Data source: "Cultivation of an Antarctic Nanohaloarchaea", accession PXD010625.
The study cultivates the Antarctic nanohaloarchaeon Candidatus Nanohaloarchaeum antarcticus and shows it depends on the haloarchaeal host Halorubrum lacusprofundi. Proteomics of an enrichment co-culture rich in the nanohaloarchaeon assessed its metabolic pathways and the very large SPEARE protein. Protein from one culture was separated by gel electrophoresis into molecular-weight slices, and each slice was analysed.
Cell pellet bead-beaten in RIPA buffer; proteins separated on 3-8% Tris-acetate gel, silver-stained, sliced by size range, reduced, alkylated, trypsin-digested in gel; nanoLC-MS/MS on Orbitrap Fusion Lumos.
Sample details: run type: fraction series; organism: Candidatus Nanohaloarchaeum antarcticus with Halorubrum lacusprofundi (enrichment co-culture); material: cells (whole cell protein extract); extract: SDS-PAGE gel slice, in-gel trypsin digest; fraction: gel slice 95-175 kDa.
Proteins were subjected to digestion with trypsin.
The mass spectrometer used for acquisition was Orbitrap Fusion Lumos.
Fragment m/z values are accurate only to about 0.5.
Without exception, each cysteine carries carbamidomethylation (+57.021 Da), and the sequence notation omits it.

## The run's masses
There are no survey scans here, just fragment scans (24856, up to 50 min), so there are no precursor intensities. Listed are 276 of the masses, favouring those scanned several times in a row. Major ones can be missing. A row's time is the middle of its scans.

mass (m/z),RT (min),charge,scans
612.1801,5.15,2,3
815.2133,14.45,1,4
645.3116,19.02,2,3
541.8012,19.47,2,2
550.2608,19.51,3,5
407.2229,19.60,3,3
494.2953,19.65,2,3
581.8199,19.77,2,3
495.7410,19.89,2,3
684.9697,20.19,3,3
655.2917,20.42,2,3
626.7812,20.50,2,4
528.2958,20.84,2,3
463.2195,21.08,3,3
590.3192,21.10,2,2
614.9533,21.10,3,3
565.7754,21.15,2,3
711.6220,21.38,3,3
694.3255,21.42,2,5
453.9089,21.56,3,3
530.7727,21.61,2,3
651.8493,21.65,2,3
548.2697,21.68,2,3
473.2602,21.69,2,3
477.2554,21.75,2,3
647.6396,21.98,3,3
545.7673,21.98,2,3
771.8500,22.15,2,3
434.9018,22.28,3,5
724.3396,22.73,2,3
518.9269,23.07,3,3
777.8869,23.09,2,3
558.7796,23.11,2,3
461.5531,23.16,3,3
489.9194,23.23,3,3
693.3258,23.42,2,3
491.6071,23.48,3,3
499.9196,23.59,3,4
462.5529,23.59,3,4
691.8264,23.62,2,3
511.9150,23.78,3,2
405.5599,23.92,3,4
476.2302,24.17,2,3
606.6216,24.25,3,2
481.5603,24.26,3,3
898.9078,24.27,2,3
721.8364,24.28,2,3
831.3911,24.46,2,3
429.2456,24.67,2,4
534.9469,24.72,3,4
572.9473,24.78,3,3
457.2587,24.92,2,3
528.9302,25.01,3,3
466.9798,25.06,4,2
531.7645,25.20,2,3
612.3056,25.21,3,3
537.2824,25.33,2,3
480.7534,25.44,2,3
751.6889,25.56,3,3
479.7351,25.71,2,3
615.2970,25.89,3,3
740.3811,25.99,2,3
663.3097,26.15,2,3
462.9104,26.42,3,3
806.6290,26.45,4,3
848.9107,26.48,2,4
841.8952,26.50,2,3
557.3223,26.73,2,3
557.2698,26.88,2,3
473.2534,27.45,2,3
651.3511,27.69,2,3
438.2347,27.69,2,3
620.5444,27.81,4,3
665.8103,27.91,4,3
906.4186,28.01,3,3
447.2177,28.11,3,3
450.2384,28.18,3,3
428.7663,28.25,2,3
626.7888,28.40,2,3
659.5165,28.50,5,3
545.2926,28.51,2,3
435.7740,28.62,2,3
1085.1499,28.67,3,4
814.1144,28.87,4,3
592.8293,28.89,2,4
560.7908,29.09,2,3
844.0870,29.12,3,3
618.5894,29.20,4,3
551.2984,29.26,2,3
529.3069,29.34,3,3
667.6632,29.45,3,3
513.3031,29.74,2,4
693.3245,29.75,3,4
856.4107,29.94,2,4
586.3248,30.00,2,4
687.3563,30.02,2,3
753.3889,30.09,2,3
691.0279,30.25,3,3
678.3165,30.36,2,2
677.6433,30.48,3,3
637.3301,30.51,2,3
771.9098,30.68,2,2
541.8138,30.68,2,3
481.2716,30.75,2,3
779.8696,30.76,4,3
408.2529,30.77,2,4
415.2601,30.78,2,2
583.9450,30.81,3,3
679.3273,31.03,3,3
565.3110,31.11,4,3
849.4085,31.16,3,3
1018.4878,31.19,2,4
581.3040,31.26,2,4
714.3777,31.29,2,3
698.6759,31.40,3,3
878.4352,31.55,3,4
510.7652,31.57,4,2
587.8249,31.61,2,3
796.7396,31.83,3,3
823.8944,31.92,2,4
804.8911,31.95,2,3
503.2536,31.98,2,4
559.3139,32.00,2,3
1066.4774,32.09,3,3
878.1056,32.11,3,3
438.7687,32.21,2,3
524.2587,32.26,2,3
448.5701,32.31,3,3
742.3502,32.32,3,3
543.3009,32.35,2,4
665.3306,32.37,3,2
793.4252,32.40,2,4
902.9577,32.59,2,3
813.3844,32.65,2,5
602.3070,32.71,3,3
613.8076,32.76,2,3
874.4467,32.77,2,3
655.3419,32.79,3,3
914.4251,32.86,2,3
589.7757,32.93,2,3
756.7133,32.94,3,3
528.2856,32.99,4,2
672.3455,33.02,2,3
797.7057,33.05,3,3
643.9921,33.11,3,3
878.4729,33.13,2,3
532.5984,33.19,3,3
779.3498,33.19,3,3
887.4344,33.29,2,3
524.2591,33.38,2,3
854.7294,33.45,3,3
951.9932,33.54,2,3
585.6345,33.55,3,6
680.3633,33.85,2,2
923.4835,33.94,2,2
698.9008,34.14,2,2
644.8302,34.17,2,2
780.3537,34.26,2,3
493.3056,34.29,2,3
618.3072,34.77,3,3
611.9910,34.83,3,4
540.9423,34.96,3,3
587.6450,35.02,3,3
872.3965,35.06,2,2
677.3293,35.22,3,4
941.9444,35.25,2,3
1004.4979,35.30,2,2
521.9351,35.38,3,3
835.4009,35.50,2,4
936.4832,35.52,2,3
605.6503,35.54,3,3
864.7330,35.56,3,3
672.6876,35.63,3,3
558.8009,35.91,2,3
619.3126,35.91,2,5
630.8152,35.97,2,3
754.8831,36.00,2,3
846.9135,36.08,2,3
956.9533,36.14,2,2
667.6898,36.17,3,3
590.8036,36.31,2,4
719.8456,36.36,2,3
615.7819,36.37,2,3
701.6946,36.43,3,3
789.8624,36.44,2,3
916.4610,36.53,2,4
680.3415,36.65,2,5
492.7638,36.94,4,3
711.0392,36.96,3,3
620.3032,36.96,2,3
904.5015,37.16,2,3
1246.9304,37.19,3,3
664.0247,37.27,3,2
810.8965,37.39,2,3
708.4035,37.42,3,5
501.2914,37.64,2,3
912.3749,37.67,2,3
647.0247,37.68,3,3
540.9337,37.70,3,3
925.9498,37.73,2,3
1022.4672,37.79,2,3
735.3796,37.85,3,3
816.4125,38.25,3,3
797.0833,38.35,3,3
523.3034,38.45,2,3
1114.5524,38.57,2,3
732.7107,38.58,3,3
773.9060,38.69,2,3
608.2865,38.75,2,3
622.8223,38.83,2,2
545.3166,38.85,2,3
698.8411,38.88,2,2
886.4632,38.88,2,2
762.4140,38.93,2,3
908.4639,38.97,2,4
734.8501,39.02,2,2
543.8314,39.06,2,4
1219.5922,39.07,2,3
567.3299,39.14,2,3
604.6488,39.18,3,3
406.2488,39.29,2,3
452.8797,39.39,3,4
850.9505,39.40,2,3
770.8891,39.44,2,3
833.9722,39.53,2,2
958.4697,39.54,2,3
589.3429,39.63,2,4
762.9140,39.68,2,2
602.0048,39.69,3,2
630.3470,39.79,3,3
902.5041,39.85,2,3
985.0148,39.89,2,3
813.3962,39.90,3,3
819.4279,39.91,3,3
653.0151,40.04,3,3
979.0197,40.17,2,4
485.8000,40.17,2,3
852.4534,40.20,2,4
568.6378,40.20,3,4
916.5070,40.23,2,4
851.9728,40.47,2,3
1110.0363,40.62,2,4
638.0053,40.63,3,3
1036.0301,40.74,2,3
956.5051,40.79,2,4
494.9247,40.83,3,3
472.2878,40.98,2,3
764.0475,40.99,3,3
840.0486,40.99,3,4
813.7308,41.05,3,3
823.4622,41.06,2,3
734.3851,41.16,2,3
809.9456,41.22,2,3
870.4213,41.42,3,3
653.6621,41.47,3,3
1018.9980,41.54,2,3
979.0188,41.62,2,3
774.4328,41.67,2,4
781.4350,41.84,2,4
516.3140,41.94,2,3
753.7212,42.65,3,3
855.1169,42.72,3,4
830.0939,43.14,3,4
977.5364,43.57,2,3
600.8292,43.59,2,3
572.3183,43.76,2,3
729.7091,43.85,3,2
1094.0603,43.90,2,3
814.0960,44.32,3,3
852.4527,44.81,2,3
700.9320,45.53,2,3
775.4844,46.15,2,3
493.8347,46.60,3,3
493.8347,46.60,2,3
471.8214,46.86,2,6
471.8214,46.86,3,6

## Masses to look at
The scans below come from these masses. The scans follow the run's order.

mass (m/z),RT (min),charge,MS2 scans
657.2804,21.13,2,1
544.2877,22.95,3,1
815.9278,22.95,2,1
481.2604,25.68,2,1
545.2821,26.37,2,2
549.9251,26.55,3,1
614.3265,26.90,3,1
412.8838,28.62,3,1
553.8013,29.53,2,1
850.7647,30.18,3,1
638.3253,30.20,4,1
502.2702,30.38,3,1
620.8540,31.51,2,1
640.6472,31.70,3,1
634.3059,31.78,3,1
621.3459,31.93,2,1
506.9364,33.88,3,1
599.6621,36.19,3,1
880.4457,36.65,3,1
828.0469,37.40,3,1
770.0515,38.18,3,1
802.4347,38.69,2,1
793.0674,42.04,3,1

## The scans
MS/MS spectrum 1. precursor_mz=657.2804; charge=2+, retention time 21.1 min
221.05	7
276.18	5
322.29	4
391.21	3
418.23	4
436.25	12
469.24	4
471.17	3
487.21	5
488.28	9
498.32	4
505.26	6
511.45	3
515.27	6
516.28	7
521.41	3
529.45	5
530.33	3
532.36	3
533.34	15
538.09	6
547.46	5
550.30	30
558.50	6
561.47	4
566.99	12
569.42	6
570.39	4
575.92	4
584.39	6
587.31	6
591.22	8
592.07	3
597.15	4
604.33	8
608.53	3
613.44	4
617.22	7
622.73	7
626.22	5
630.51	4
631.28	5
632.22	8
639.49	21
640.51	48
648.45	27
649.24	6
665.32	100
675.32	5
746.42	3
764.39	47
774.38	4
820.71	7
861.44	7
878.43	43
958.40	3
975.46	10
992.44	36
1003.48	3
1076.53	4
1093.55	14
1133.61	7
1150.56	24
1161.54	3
Potential peptides:
* YGTNNVDNCTR: 99%
Annotated peaks:
276.18 → y2
322.29 → b3
436.25 → b4 or y3
533.34 → b5-NH3 or y4-NH3
550.30 → y4 or b5
566.99 → y10-H2O²⁺
575.92 → y10²⁺
631.28 → b6-H2O
648.45 → parent-H2O²⁺
665.32 → y5
764.39 → y6
878.43 → y7
975.46 → y8-NH3
992.44 → y8
1076.53 → y9-NH3
1093.55 → y9
1133.61 → y10-NH3
1150.56 → y10

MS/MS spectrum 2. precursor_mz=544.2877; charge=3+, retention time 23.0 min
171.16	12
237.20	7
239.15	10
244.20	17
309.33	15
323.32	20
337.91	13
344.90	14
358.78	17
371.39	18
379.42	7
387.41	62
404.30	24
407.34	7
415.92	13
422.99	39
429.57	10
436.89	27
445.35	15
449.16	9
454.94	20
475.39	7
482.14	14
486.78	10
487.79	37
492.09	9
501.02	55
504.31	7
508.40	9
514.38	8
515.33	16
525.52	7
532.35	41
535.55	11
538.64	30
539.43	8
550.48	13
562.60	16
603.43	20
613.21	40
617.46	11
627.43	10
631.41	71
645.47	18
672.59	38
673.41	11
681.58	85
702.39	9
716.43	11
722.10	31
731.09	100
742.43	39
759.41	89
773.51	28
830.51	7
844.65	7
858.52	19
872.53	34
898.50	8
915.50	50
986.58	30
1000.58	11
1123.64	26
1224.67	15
Potential peptides:
* GIVHTHAGVQVQCPK: 99%
Annotated peaks:
171.16 → b2
244.20 → y2
323.32 → b6²⁺
358.78 → b7²⁺
387.41 → b8²⁺
404.30 → y3
407.34 → b4
436.89 → b9²⁺
454.94 → y12³⁺
487.79 → y13³⁺
501.02 → b10²⁺
508.40 → b5
514.38 → y4-H2O
515.33 → y4-NH3
525.52 → y14³⁺
532.35 → y4
538.64 → parent-H2O³⁺
550.48 → b11²⁺
562.60 → y10²⁺
613.21 → y11²⁺
617.46 → a6
627.43 → b6-H2O
631.41 → y5
645.47 → b6
672.59 → y12-H2O²⁺
681.58 → y12²⁺
716.43 → b7
722.10 → y13-H2O²⁺
731.09 → y13²⁺
742.43 → y6-NH3 or b14²⁺
759.41 → y6
773.51 → b8
858.52 → y7
872.53 → b9
898.50 → y8-NH3
915.50 → y8
986.58 → y9
1000.58 → b10
1123.64 → y10
1224.67 → y11

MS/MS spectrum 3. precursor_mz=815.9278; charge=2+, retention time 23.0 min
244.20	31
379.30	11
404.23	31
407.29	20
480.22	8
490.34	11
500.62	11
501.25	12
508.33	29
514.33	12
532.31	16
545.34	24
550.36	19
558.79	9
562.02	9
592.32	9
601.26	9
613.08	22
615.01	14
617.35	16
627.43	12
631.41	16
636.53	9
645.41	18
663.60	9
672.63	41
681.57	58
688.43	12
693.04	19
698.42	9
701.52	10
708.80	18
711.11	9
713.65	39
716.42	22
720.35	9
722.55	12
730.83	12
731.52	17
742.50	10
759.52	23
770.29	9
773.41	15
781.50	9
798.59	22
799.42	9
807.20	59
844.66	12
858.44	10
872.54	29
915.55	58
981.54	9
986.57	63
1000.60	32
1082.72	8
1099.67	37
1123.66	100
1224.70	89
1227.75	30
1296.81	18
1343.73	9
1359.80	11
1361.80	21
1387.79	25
The same neutral mass as scan 2, at another charge and at about the same time. Shared peaks include scan 2's y6, y7, y8, y9, y10, y11, y11²⁺ and y12²⁺.
Potential peptides:
* GIVHTHAGVQVQCPK: 99%
Annotated peaks:
244.20 → y2
379.30 → a4
404.23 → y3
407.29 → b4
490.34 → b5-H2O
508.33 → b5
514.33 → y4-H2O
532.31 → y4
613.08 → y11²⁺
617.35 → a6
627.43 → b6-H2O
631.41 → y5
645.41 → b6
672.63 → y12-H2O²⁺
681.57 → y12²⁺
688.43 → a7
698.42 → b7-H2O
716.42 → b7
759.52 → y6
773.41 → b8
807.20 → parent-H2O²⁺
858.44 → y7
872.54 → b9
915.55 → y8
986.57 → y9
1000.60 → b10
1082.72 → b11-NH3
1099.67 → b11
1123.66 → y10
1224.70 → y11
1227.75 → b12
1343.73 → y12-H2O
1359.80 → a13
1361.80 → y12
1387.79 → b13

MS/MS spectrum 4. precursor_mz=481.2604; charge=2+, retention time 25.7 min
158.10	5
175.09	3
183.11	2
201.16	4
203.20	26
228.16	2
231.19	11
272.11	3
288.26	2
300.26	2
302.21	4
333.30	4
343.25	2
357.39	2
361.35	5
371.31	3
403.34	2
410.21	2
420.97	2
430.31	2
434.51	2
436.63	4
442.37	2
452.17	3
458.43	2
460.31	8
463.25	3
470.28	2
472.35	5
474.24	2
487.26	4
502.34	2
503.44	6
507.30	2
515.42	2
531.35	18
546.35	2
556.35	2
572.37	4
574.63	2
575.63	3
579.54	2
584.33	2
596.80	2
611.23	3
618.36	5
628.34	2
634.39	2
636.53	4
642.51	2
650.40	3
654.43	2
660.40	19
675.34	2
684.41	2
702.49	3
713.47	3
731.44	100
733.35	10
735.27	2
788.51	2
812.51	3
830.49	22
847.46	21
Potential peptides:
* MVAEAVVSR: 99%
Annotated peaks:
158.10 → y1-NH3
175.09 → y1
203.20 → a2
231.19 → b2
302.21 → b3
343.25 → y3-H2O
361.35 → y3
460.31 → y4
472.35 → parent-H2O²⁺
502.34 → b5
531.35 → y5
660.40 → y6
713.47 → y7-H2O
731.44 → y7
812.51 → y8-H2O
830.49 → y8

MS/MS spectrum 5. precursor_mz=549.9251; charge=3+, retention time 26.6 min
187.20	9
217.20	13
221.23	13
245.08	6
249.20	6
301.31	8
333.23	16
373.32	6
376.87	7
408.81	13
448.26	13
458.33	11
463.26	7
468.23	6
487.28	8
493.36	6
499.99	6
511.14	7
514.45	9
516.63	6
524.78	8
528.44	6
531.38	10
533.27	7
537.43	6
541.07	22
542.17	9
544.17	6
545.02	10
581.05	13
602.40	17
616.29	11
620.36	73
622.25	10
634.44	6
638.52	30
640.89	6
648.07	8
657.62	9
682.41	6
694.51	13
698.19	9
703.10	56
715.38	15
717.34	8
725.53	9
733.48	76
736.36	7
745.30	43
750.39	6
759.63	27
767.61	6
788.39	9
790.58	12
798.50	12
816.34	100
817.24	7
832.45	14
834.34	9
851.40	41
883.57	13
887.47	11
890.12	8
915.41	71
Potential peptides:
* HYADEEAVLATDGTR: 99%
Annotated peaks:
333.23 → y3
373.32 → b6²⁺
408.81 → b7²⁺
448.26 → y4
458.33 → b8²⁺
487.28 → b4
616.29 → b5
620.36 → y6
715.38 → y7-H2O
717.34 → a6
733.48 → y7
745.30 → b6
816.34 → b7
817.24 → b7 iso1
832.45 → y8
915.41 → b8

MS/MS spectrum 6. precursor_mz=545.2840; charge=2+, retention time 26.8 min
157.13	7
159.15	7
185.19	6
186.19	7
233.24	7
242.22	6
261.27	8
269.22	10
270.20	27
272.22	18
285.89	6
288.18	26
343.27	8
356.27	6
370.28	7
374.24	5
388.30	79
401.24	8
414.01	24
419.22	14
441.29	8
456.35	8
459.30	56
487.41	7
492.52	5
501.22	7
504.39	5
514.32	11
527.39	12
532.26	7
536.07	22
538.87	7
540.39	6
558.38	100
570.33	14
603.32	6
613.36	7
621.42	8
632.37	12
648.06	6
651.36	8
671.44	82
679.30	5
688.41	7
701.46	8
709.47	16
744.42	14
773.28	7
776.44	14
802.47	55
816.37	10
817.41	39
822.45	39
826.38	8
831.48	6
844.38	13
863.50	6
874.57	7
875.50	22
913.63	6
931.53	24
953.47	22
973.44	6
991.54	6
Potential peptides:
* GTEMIVAPGSK: 99%
Annotated peaks:
159.15 → b2
270.20 → b3-H2O
288.18 → b3
370.28 → y4-H2O
388.30 → y4
401.24 → b4-H2O
419.22 → b4
441.29 → y5-H2O
459.30 → y5
514.32 → b5-H2O
532.26 → b5
540.39 → y6-H2O
558.38 → y6
603.32 → a6
613.36 → b6-H2O
671.44 → y7
802.47 → y8
931.53 → y9

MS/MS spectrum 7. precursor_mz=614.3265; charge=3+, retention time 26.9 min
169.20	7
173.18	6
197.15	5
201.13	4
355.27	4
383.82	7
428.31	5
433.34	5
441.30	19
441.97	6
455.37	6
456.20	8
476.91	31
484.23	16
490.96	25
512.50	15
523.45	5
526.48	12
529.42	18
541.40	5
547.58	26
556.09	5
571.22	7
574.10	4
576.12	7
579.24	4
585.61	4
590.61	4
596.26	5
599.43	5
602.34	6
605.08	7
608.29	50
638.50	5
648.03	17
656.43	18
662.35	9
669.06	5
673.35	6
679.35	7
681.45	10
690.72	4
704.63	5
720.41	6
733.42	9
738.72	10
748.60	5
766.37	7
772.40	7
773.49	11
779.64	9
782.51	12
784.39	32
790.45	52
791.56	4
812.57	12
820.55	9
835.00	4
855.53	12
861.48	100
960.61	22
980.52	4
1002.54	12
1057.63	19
Potential peptides: unidentified

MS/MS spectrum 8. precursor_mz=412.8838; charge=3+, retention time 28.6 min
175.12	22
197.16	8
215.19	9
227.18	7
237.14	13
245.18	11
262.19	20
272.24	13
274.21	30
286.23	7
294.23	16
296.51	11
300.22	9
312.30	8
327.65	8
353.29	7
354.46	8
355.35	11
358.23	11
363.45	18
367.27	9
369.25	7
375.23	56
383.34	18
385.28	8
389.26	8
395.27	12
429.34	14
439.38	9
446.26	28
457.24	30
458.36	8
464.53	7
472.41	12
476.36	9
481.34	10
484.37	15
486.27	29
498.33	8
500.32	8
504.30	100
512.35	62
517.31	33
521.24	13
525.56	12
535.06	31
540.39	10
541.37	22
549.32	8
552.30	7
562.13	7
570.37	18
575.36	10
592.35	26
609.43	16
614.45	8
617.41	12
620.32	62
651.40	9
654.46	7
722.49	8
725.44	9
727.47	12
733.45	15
Potential peptides:
* VHGYYIEISR: 99%
Annotated peaks:
175.12 → y1
237.14 → b2
245.18 → y2-NH3
262.19 → y2
294.23 → b3
358.23 → y3-NH3 or b6-H2O²⁺
367.27 → b6²⁺
375.23 → y3
457.24 → b4
458.36 → b4 iso1
472.41 → y7²⁺
486.27 → y4-H2O
504.30 → y4
617.41 → y5
620.32 → b5
733.45 → b6

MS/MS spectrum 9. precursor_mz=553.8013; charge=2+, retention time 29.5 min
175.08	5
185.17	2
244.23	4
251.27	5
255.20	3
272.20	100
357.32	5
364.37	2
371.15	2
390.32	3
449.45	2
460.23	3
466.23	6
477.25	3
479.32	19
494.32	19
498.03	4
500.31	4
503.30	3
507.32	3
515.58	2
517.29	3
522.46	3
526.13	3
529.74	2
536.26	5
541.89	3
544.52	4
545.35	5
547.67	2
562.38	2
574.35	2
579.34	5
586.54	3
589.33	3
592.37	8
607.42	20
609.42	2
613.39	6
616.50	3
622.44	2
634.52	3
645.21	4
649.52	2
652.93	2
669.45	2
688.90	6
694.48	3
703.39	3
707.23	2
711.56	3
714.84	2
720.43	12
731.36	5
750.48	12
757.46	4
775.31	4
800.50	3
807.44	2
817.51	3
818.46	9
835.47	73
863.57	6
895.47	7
Potential peptides:
* NELHLLDPR: 99%
Annotated peaks:
175.08 → y1
244.23 → b2
255.20 → y2-NH3
272.20 → y2
357.32 → b3
477.25 → b4-NH3
494.32 → b4
500.31 → y4
589.33 → b5-H2O
607.42 → b5
613.39 → y5
703.39 → b6-NH3
720.43 → b6
750.48 → y6
817.51 → b7-H2O
818.46 → b7-NH3
835.47 → b7
863.57 → y7

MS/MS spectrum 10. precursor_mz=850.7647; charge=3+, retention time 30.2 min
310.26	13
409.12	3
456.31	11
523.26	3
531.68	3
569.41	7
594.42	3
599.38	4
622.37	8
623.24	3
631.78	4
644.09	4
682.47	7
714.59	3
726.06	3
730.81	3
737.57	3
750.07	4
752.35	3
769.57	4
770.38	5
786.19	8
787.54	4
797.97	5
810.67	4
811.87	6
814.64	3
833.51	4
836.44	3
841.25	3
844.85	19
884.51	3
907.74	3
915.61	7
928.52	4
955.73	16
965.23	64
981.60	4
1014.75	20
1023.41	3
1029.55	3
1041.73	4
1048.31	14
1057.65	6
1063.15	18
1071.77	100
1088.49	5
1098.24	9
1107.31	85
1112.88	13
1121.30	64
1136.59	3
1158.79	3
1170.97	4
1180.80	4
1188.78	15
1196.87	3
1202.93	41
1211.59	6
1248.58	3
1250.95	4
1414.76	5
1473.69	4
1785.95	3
Potential peptides:
* RIADILSGESATAERENDVNVYK: 99%
Annotated peaks:
310.26 → y2
456.31 → b4
523.26 → y4
569.41 → b5
622.37 → y5
623.24 → y5 iso1
682.47 → b6
769.57 → b7
786.19 → b15²⁺
833.51 → y7-H2O
844.85 → parent-H2O³⁺
907.74 → b17²⁺
955.73 → b9 or b18-H2O²⁺
965.23 → b18²⁺
1014.75 → b19²⁺
1048.31 → y19²⁺
1071.77 → b20²⁺
1112.88 → b21-NH3²⁺
1121.30 → b21²⁺
1136.59 → y9
1188.78 → y22-H2O²⁺
1202.93 → b22²⁺
1248.58 → y10-NH3
1414.76 → b14

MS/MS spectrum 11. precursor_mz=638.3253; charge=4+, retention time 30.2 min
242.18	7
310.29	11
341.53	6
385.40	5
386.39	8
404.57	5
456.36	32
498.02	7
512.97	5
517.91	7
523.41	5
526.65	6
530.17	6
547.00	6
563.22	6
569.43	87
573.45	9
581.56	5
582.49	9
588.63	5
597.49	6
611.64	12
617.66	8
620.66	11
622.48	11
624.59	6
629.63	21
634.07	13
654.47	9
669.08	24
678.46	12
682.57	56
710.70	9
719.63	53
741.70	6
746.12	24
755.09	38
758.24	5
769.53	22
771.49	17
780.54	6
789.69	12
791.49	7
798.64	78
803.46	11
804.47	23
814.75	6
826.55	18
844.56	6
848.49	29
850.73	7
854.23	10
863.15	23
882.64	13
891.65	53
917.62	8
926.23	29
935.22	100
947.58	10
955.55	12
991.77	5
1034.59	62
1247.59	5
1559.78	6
Same neutral mass as scan 10, at another charge and at about the same time. Shared peaks include that scan's b4, b5, b6, b7, y2, y4 and y5.
Potential peptides:
* RIADILSGESATAERENDVNVYK: 99%
Annotated peaks:
242.18 → a2
310.29 → y2
385.40 → b7²⁺
456.36 → b4
523.41 → y4
569.43 → b5
622.48 → y5
634.07 → parent-H2O⁴⁺
654.47 → a6
669.08 → y11²⁺
682.57 → b6
719.63 → y12²⁺
746.12 → y13-H2O²⁺
755.09 → y13²⁺
769.53 → b7
789.69 → y14-H2O²⁺
798.64 → y14²⁺
826.55 → b8
850.73 → b16²⁺
863.15 → y15²⁺
882.64 → y16-H2O²⁺
891.65 → y16²⁺
926.23 → y17-H2O²⁺
935.22 → y17²⁺
955.55 → b9
991.77 → y18²⁺
1247.59 → y10-H2O

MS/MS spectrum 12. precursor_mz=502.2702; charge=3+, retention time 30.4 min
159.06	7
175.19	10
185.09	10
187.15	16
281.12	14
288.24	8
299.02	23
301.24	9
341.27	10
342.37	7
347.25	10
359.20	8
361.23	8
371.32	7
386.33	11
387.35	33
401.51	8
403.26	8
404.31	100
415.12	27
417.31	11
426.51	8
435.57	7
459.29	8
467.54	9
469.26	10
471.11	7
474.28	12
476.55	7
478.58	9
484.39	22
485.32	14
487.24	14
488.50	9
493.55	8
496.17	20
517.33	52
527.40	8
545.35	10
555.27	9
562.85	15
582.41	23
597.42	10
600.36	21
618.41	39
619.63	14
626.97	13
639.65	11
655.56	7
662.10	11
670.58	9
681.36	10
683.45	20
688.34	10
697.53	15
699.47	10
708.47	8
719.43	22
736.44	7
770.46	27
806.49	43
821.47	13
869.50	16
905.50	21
Potential peptides:
* GETQAIVSTTLGTAR: 99%
Annotated peaks:
159.06 → a2
175.19 → y1
187.15 → b2
288.24 → b3
341.27 → b7-H2O²⁺
347.25 → y3
404.31 → y4
459.29 → a5
469.26 → b5-H2O
487.24 → b5
517.33 → y5
545.35 → y11²⁺
618.41 → y6
681.36 → b7-H2O
699.47 → b7
719.43 → y7
806.49 → y8
869.50 → b9-H2O
905.50 → y9

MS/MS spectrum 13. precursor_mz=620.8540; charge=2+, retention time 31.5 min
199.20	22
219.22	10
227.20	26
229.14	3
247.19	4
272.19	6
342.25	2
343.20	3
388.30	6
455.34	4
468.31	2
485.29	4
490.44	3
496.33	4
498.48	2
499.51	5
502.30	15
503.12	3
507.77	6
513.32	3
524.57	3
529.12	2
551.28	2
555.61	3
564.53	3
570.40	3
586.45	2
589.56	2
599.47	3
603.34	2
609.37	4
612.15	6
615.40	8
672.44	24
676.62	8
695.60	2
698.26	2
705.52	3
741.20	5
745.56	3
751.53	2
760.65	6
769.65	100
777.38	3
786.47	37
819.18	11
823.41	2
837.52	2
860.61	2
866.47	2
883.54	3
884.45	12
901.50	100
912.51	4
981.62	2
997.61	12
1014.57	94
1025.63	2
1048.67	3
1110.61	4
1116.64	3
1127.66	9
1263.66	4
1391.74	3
Potential peptides:
* LLIDNGLNGGVR: 99%
Annotated peaks:
199.20 → a2
227.20 → b2
388.30 → y4
455.34 → b4
485.29 → y5-NH3
502.30 → y5
503.12 → y5 iso1
507.77 → y10²⁺
551.28 → b5-H2O
564.53 → y11²⁺
609.37 → b6-NH3
615.40 → y6
672.44 → y7
786.47 → y8
883.54 → y9-H2O
884.45 → y9-NH3
901.50 → y9
997.61 → y10-NH3
1014.57 → y10
1048.67 → b11-H2O
1110.61 → y11-NH3
1127.66 → y11

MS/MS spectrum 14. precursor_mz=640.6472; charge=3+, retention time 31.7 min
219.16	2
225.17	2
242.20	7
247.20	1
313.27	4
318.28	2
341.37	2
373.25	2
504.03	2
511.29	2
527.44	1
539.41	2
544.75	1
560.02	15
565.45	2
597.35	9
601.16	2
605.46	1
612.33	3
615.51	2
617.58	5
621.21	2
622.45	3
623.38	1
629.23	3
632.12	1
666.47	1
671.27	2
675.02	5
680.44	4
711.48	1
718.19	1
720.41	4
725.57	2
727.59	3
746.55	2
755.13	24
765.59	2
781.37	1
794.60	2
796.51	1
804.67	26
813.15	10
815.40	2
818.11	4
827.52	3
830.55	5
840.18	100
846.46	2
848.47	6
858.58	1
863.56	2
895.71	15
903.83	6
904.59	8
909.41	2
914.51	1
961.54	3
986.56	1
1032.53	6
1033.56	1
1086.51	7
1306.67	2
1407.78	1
Potential peptides:
* LQAVCDDFRAELETPR: 99%
Annotated peaks:
225.17 → b2-NH3
242.20 → b2
313.27 → b3
560.02 → y9²⁺
597.35 → y5-H2O
617.58 → y10²⁺
675.02 → y11²⁺
755.13 → y12²⁺
804.67 → y13²⁺
840.18 → y14²⁺
895.71 → y15-NH3²⁺
903.83 → y15²⁺

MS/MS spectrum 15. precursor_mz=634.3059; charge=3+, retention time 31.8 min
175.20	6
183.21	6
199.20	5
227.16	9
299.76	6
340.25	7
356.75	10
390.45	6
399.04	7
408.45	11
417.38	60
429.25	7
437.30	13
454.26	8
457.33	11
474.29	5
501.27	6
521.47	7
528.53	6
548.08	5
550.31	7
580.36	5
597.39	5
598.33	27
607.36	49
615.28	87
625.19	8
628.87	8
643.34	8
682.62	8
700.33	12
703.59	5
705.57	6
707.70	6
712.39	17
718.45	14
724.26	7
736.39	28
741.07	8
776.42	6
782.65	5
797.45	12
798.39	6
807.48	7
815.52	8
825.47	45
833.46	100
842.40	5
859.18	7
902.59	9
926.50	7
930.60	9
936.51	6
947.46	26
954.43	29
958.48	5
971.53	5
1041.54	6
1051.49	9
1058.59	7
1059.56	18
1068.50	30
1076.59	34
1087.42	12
Potential peptides:
* KNADGEPIENPEGLFDR: 99%
Annotated peaks:
175.20 → y1
356.75 → b7²⁺
417.38 → y7²⁺
429.25 → b4
437.30 → y3
474.29 → y8²⁺
550.31 → y4
597.39 → b6-H2O
598.33 → b6-NH3
607.36 → y5
615.28 → b6
712.39 → b7
718.45 → y6-H2O
736.39 → y6
797.45 → b15-H2O²⁺ or a8
807.48 → b8-H2O
815.52 → y7-H2O
825.47 → b8
833.46 → y7
936.51 → b9-H2O
947.46 → y8
954.43 → b9
1051.49 → b10-NH3
1059.56 → y9-NH3
1068.50 → b10
1076.59 → y9

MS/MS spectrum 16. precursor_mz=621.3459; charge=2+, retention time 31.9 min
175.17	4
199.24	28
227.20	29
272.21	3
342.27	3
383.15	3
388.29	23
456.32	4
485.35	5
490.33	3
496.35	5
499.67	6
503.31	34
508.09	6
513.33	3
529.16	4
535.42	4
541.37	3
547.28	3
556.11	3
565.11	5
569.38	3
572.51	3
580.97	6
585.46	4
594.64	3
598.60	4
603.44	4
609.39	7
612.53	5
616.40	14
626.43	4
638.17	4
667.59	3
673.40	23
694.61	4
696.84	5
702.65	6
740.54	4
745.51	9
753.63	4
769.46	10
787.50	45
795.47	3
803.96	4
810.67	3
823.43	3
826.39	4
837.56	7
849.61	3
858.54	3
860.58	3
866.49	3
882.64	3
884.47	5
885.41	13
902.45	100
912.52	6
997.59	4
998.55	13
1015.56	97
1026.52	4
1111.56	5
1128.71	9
Potential peptides:
* LLIDNGLN(+0.98)GGVR: 98%
Annotated peaks:
175.17 → y1
199.24 → a2
227.20 → b2
388.29 → y4
485.35 → y5-H2O
503.31 → y5
541.37 → a5
569.38 → b5
609.39 → b6-NH3
616.40 → y6
626.43 → b6
673.40 → y7
769.46 → y8-H2O
787.50 → y8
837.56 → b8-NH3
884.47 → y9-H2O
885.41 → y9-NH3
902.45 → y9
997.59 → y10-H2O
998.55 → y10-NH3
1015.56 → y10
1111.56 → y11-NH3
1128.71 → y11

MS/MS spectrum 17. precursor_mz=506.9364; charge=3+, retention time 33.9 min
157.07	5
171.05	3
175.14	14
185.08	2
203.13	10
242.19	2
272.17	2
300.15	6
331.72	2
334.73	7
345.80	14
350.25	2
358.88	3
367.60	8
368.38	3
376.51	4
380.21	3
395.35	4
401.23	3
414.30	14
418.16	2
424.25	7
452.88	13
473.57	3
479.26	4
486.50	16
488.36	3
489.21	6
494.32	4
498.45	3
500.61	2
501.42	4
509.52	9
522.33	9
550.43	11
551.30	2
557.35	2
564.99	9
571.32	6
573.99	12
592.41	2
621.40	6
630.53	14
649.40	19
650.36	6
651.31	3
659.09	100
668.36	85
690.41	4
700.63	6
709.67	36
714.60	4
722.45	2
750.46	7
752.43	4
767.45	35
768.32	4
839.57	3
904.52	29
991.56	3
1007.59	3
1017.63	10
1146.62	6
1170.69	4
Potential peptides:
* TTGLELHVPFGGYK: 99%
Annotated peaks:
175.14 → a2
185.08 → b2-H2O
203.13 → b2
242.19 → b3-H2O
334.73 → y6²⁺
350.25 → y3-NH3
424.25 → y4
452.88 → y8²⁺
509.52 → y9²⁺
564.99 → y10-H2O²⁺
571.32 → y5
573.99 → y10²⁺
630.53 → y11²⁺
659.09 → y12²⁺
668.36 → y6
709.67 → y13²⁺
750.46 → y7-NH3
752.43 → b7
767.45 → y7
768.32 → y7 iso1
904.52 → y8
1017.63 → y9
1146.62 → y10

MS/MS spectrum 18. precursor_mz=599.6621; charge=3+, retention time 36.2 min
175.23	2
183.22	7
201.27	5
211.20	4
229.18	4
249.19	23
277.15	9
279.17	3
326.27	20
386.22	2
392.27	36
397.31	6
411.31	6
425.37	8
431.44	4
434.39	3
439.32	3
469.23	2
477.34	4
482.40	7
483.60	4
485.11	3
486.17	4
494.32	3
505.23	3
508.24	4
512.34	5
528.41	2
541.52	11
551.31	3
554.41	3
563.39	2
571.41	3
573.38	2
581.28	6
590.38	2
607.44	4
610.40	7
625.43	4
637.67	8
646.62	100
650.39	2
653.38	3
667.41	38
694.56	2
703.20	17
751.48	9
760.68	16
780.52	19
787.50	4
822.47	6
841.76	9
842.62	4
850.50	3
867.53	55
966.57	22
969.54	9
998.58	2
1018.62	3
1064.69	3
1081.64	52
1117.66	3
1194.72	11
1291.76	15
Potential peptides:
* LYDLPIDVSLGQAHVR as its M+1 isotope: 99%
Annotated peaks:
175.23 → y1
249.19 → a2
277.15 → b2
392.27 → b3
411.31 → y3
425.37 → y8-H2O²⁺ or y12-H2O³⁺
434.39 → y8²⁺
477.34 → a4
482.40 → y4
505.23 → b4
541.52 → y10²⁺
610.40 → y5
646.62 → y12²⁺
650.39 → y6-NH3
667.41 → y6
703.20 → y13²⁺
751.48 → y14-H2O²⁺
760.68 → y14²⁺
780.52 → y7
841.76 → y15²⁺
850.50 → y8-NH3
867.53 → y8
966.57 → y9
998.58 → b9-H2O
1081.64 → y10
1194.72 → y11
1291.76 → y12

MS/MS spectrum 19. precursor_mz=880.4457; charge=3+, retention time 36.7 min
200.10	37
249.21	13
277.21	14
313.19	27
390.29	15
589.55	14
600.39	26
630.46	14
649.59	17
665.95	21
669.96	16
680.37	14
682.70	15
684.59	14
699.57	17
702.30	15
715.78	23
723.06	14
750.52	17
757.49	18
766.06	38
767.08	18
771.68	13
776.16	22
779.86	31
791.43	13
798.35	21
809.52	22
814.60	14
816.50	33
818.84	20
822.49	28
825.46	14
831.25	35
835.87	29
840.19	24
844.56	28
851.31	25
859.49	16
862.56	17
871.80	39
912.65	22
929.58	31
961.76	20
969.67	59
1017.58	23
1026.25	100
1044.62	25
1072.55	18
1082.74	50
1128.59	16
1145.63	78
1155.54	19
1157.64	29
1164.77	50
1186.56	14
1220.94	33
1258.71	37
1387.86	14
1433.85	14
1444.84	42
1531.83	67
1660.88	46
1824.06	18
Potential peptides:
* AQLYLLNYESGEITDLTDRPEAK: 99%
Annotated peaks:
200.10 → b2
313.19 → b3
600.39 → y5
684.59 → y18³⁺ or b6-H2O
723.06 → y13²⁺
757.49 → y14-H2O²⁺
816.50 → y7 or b7
831.25 → y15²⁺
912.65 → y16²⁺ or b16²⁺
929.58 → y8
969.67 → y17²⁺
1026.25 → y18²⁺
1044.62 → y9
1082.74 → y19²⁺
1128.59 → y10-NH3
1145.63 → y10
1220.94 → y21²⁺
1258.71 → y11
1387.86 → y12
1444.84 → y13
1531.83 → y14
1660.88 → y15
1824.06 → b16 or y16

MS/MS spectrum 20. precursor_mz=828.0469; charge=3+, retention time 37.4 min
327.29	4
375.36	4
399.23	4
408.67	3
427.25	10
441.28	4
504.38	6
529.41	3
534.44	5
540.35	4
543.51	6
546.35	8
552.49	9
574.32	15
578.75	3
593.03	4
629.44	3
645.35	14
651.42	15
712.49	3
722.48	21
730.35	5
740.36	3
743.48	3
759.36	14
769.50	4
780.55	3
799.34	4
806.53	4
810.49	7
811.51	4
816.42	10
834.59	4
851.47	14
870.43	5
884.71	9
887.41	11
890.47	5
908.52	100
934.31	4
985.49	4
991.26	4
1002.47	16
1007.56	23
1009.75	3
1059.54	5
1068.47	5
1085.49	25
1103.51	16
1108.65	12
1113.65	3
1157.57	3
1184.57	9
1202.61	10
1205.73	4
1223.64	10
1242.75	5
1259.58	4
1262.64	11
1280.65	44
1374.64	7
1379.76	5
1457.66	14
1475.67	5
Potential peptides:
* CTPVADADTATDVYDALEAEAKR: 65%
* anything else: 35%
Annotated peaks:
408.67 → y7²⁺
552.49 → b11²⁺
574.32 → y5
816.42 → y7
870.43 → y8-NH3
884.71 → y16²⁺
887.41 → y8
890.47 → b17²⁺
985.49 → y9-NH3
1002.47 → y9
1085.49 → b11-H2O
1103.51 → b11
1379.76 → y12

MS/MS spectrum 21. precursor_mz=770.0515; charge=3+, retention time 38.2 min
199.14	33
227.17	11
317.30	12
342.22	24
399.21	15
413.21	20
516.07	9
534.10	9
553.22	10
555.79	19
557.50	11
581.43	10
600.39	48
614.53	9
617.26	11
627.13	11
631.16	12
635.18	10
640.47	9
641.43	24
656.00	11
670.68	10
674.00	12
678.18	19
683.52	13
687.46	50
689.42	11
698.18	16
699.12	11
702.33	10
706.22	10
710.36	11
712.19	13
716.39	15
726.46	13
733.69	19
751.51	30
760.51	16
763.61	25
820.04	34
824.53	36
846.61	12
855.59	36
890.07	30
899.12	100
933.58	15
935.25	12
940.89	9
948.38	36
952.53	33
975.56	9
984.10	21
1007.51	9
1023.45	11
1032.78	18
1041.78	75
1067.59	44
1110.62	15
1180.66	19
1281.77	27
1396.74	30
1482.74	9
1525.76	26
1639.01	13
Potential peptides:
* LIDAVSALEDTIDQHSPADAAR: 99%
Annotated peaks:
199.14 → a2
227.17 → b2
317.30 → y3
342.22 → b3
581.43 → b6-H2O
600.39 → y6
641.43 → y12²⁺
687.46 → y7
763.61 → y14²⁺
820.04 → y15²⁺
824.53 → y8
855.59 → y16²⁺
890.07 → y17-H2O²⁺
899.12 → y17²⁺
948.38 → y18²⁺
952.53 → y9
984.10 → y19²⁺
1041.78 → y20²⁺
1067.59 → y10
1110.62 → b11-H2O
1180.66 → y11
1281.77 → y12
1396.74 → y13
1525.76 → y14

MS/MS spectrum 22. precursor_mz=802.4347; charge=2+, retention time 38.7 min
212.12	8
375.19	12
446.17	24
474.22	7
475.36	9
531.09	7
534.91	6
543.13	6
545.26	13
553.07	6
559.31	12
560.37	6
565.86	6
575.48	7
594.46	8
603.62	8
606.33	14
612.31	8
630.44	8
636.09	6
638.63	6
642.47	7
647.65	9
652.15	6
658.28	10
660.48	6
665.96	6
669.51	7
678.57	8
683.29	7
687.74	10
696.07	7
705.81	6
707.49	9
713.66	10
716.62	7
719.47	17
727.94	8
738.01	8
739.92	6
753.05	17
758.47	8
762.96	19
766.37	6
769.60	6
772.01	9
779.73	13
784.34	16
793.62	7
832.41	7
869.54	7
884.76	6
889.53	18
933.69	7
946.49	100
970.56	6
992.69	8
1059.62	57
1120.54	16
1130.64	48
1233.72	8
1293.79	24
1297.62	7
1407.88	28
Potential peptides:
* VPNYAIGGLLMGVGSR: 99%
Annotated peaks:
446.17 → a4
474.22 → b4
475.36 → y5
545.26 → b5
565.86 → y12²⁺
606.33 → y6
630.44 → a6
647.65 → y13²⁺
658.28 → b6
719.47 → y7
753.05 → y15²⁺
793.62 → parent-H2O²⁺
832.41 → y8
889.53 → y9
946.49 → y10
970.56 → a10
1059.62 → y11
1130.64 → y12
1293.79 → y13
1407.88 → y14

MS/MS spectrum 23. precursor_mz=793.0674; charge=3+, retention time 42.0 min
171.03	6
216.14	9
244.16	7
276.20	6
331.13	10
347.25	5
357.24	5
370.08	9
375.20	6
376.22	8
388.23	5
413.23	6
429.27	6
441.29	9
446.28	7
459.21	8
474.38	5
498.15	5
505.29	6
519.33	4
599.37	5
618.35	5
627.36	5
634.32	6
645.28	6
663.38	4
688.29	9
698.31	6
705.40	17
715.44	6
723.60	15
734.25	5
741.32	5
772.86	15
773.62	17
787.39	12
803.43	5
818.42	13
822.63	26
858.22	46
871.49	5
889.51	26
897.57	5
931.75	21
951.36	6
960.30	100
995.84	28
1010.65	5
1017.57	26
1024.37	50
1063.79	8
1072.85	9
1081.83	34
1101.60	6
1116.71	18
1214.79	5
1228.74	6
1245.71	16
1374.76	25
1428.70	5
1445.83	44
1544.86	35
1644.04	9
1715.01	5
Potential peptides:
* SGADGAGFAVVAEEVKALAEETQK: 99%
Annotated peaks:
216.14 → b3
331.13 → b4
370.08 → b5-H2O
376.22 → y3
388.23 → b5
441.29 → b6-H2O
459.21 → b6
498.15 → b7-H2O
505.29 → y4
634.32 → y5
645.28 → b8-H2O
663.38 → b8
688.29 → y12²⁺ or y6-NH3
705.40 → y6
723.60 → y13²⁺
734.25 → b9
772.86 → y14²⁺
787.39 → parent-H2O³⁺
818.42 → y7
822.63 → y15²⁺
858.22 → y16²⁺
871.49 → y8-H2O
889.51 → y8
931.75 → y17²⁺
960.30 → y18²⁺
995.84 → y19²⁺
1017.57 → y9
1024.37 → y20²⁺
1072.85 → y21-H2O²⁺
1081.83 → y21²⁺
1116.71 → y10
1228.74 → y11-NH3
1245.71 → y11
1374.76 → y12
1445.83 → y13
1544.86 → y14
1644.04 → y15
1715.01 → y16

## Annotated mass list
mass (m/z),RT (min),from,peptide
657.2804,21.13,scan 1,YGTNNVDNCTR
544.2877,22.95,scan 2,GIVHTHAGVQVQCPK
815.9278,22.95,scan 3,GIVHTHAGVQVQCPK
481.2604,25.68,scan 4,MVAEAVVSR
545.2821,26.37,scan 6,GTEMIVAPGSK
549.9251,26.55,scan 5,HYADEEAVLATDGTR
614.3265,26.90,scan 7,unknown
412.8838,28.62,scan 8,VHGYYIEISR
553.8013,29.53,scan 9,NELHLLDPR
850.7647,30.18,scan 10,RIADILSGESATAERENDVNVYK
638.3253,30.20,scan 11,RIADILSGESATAERENDVNVYK
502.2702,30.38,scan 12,GETQAIVSTTLGTAR
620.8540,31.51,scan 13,LLIDNGLNGGVR
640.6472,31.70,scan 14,LQAVCDDFRAELETPR
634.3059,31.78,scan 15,KNADGEPIENPEGLFDR
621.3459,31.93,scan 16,LLIDNGLN(+0.98)GGVR
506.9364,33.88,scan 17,TTGLELHVPFGGYK
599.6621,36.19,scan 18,LYDLPIDVSLGQAHVR as its M+1 isotope
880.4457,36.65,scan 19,AQLYLLNYESGEITDLTDRPEAK
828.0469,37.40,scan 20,CTPVADADTATDVYDALEAEAKR (uncertain)
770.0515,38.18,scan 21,LIDAVSALEDTIDQHSPADAAR
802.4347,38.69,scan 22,VPNYAIGGLLMGVGSR
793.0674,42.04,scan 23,SGADGAGFAVVAEEVKALAEETQK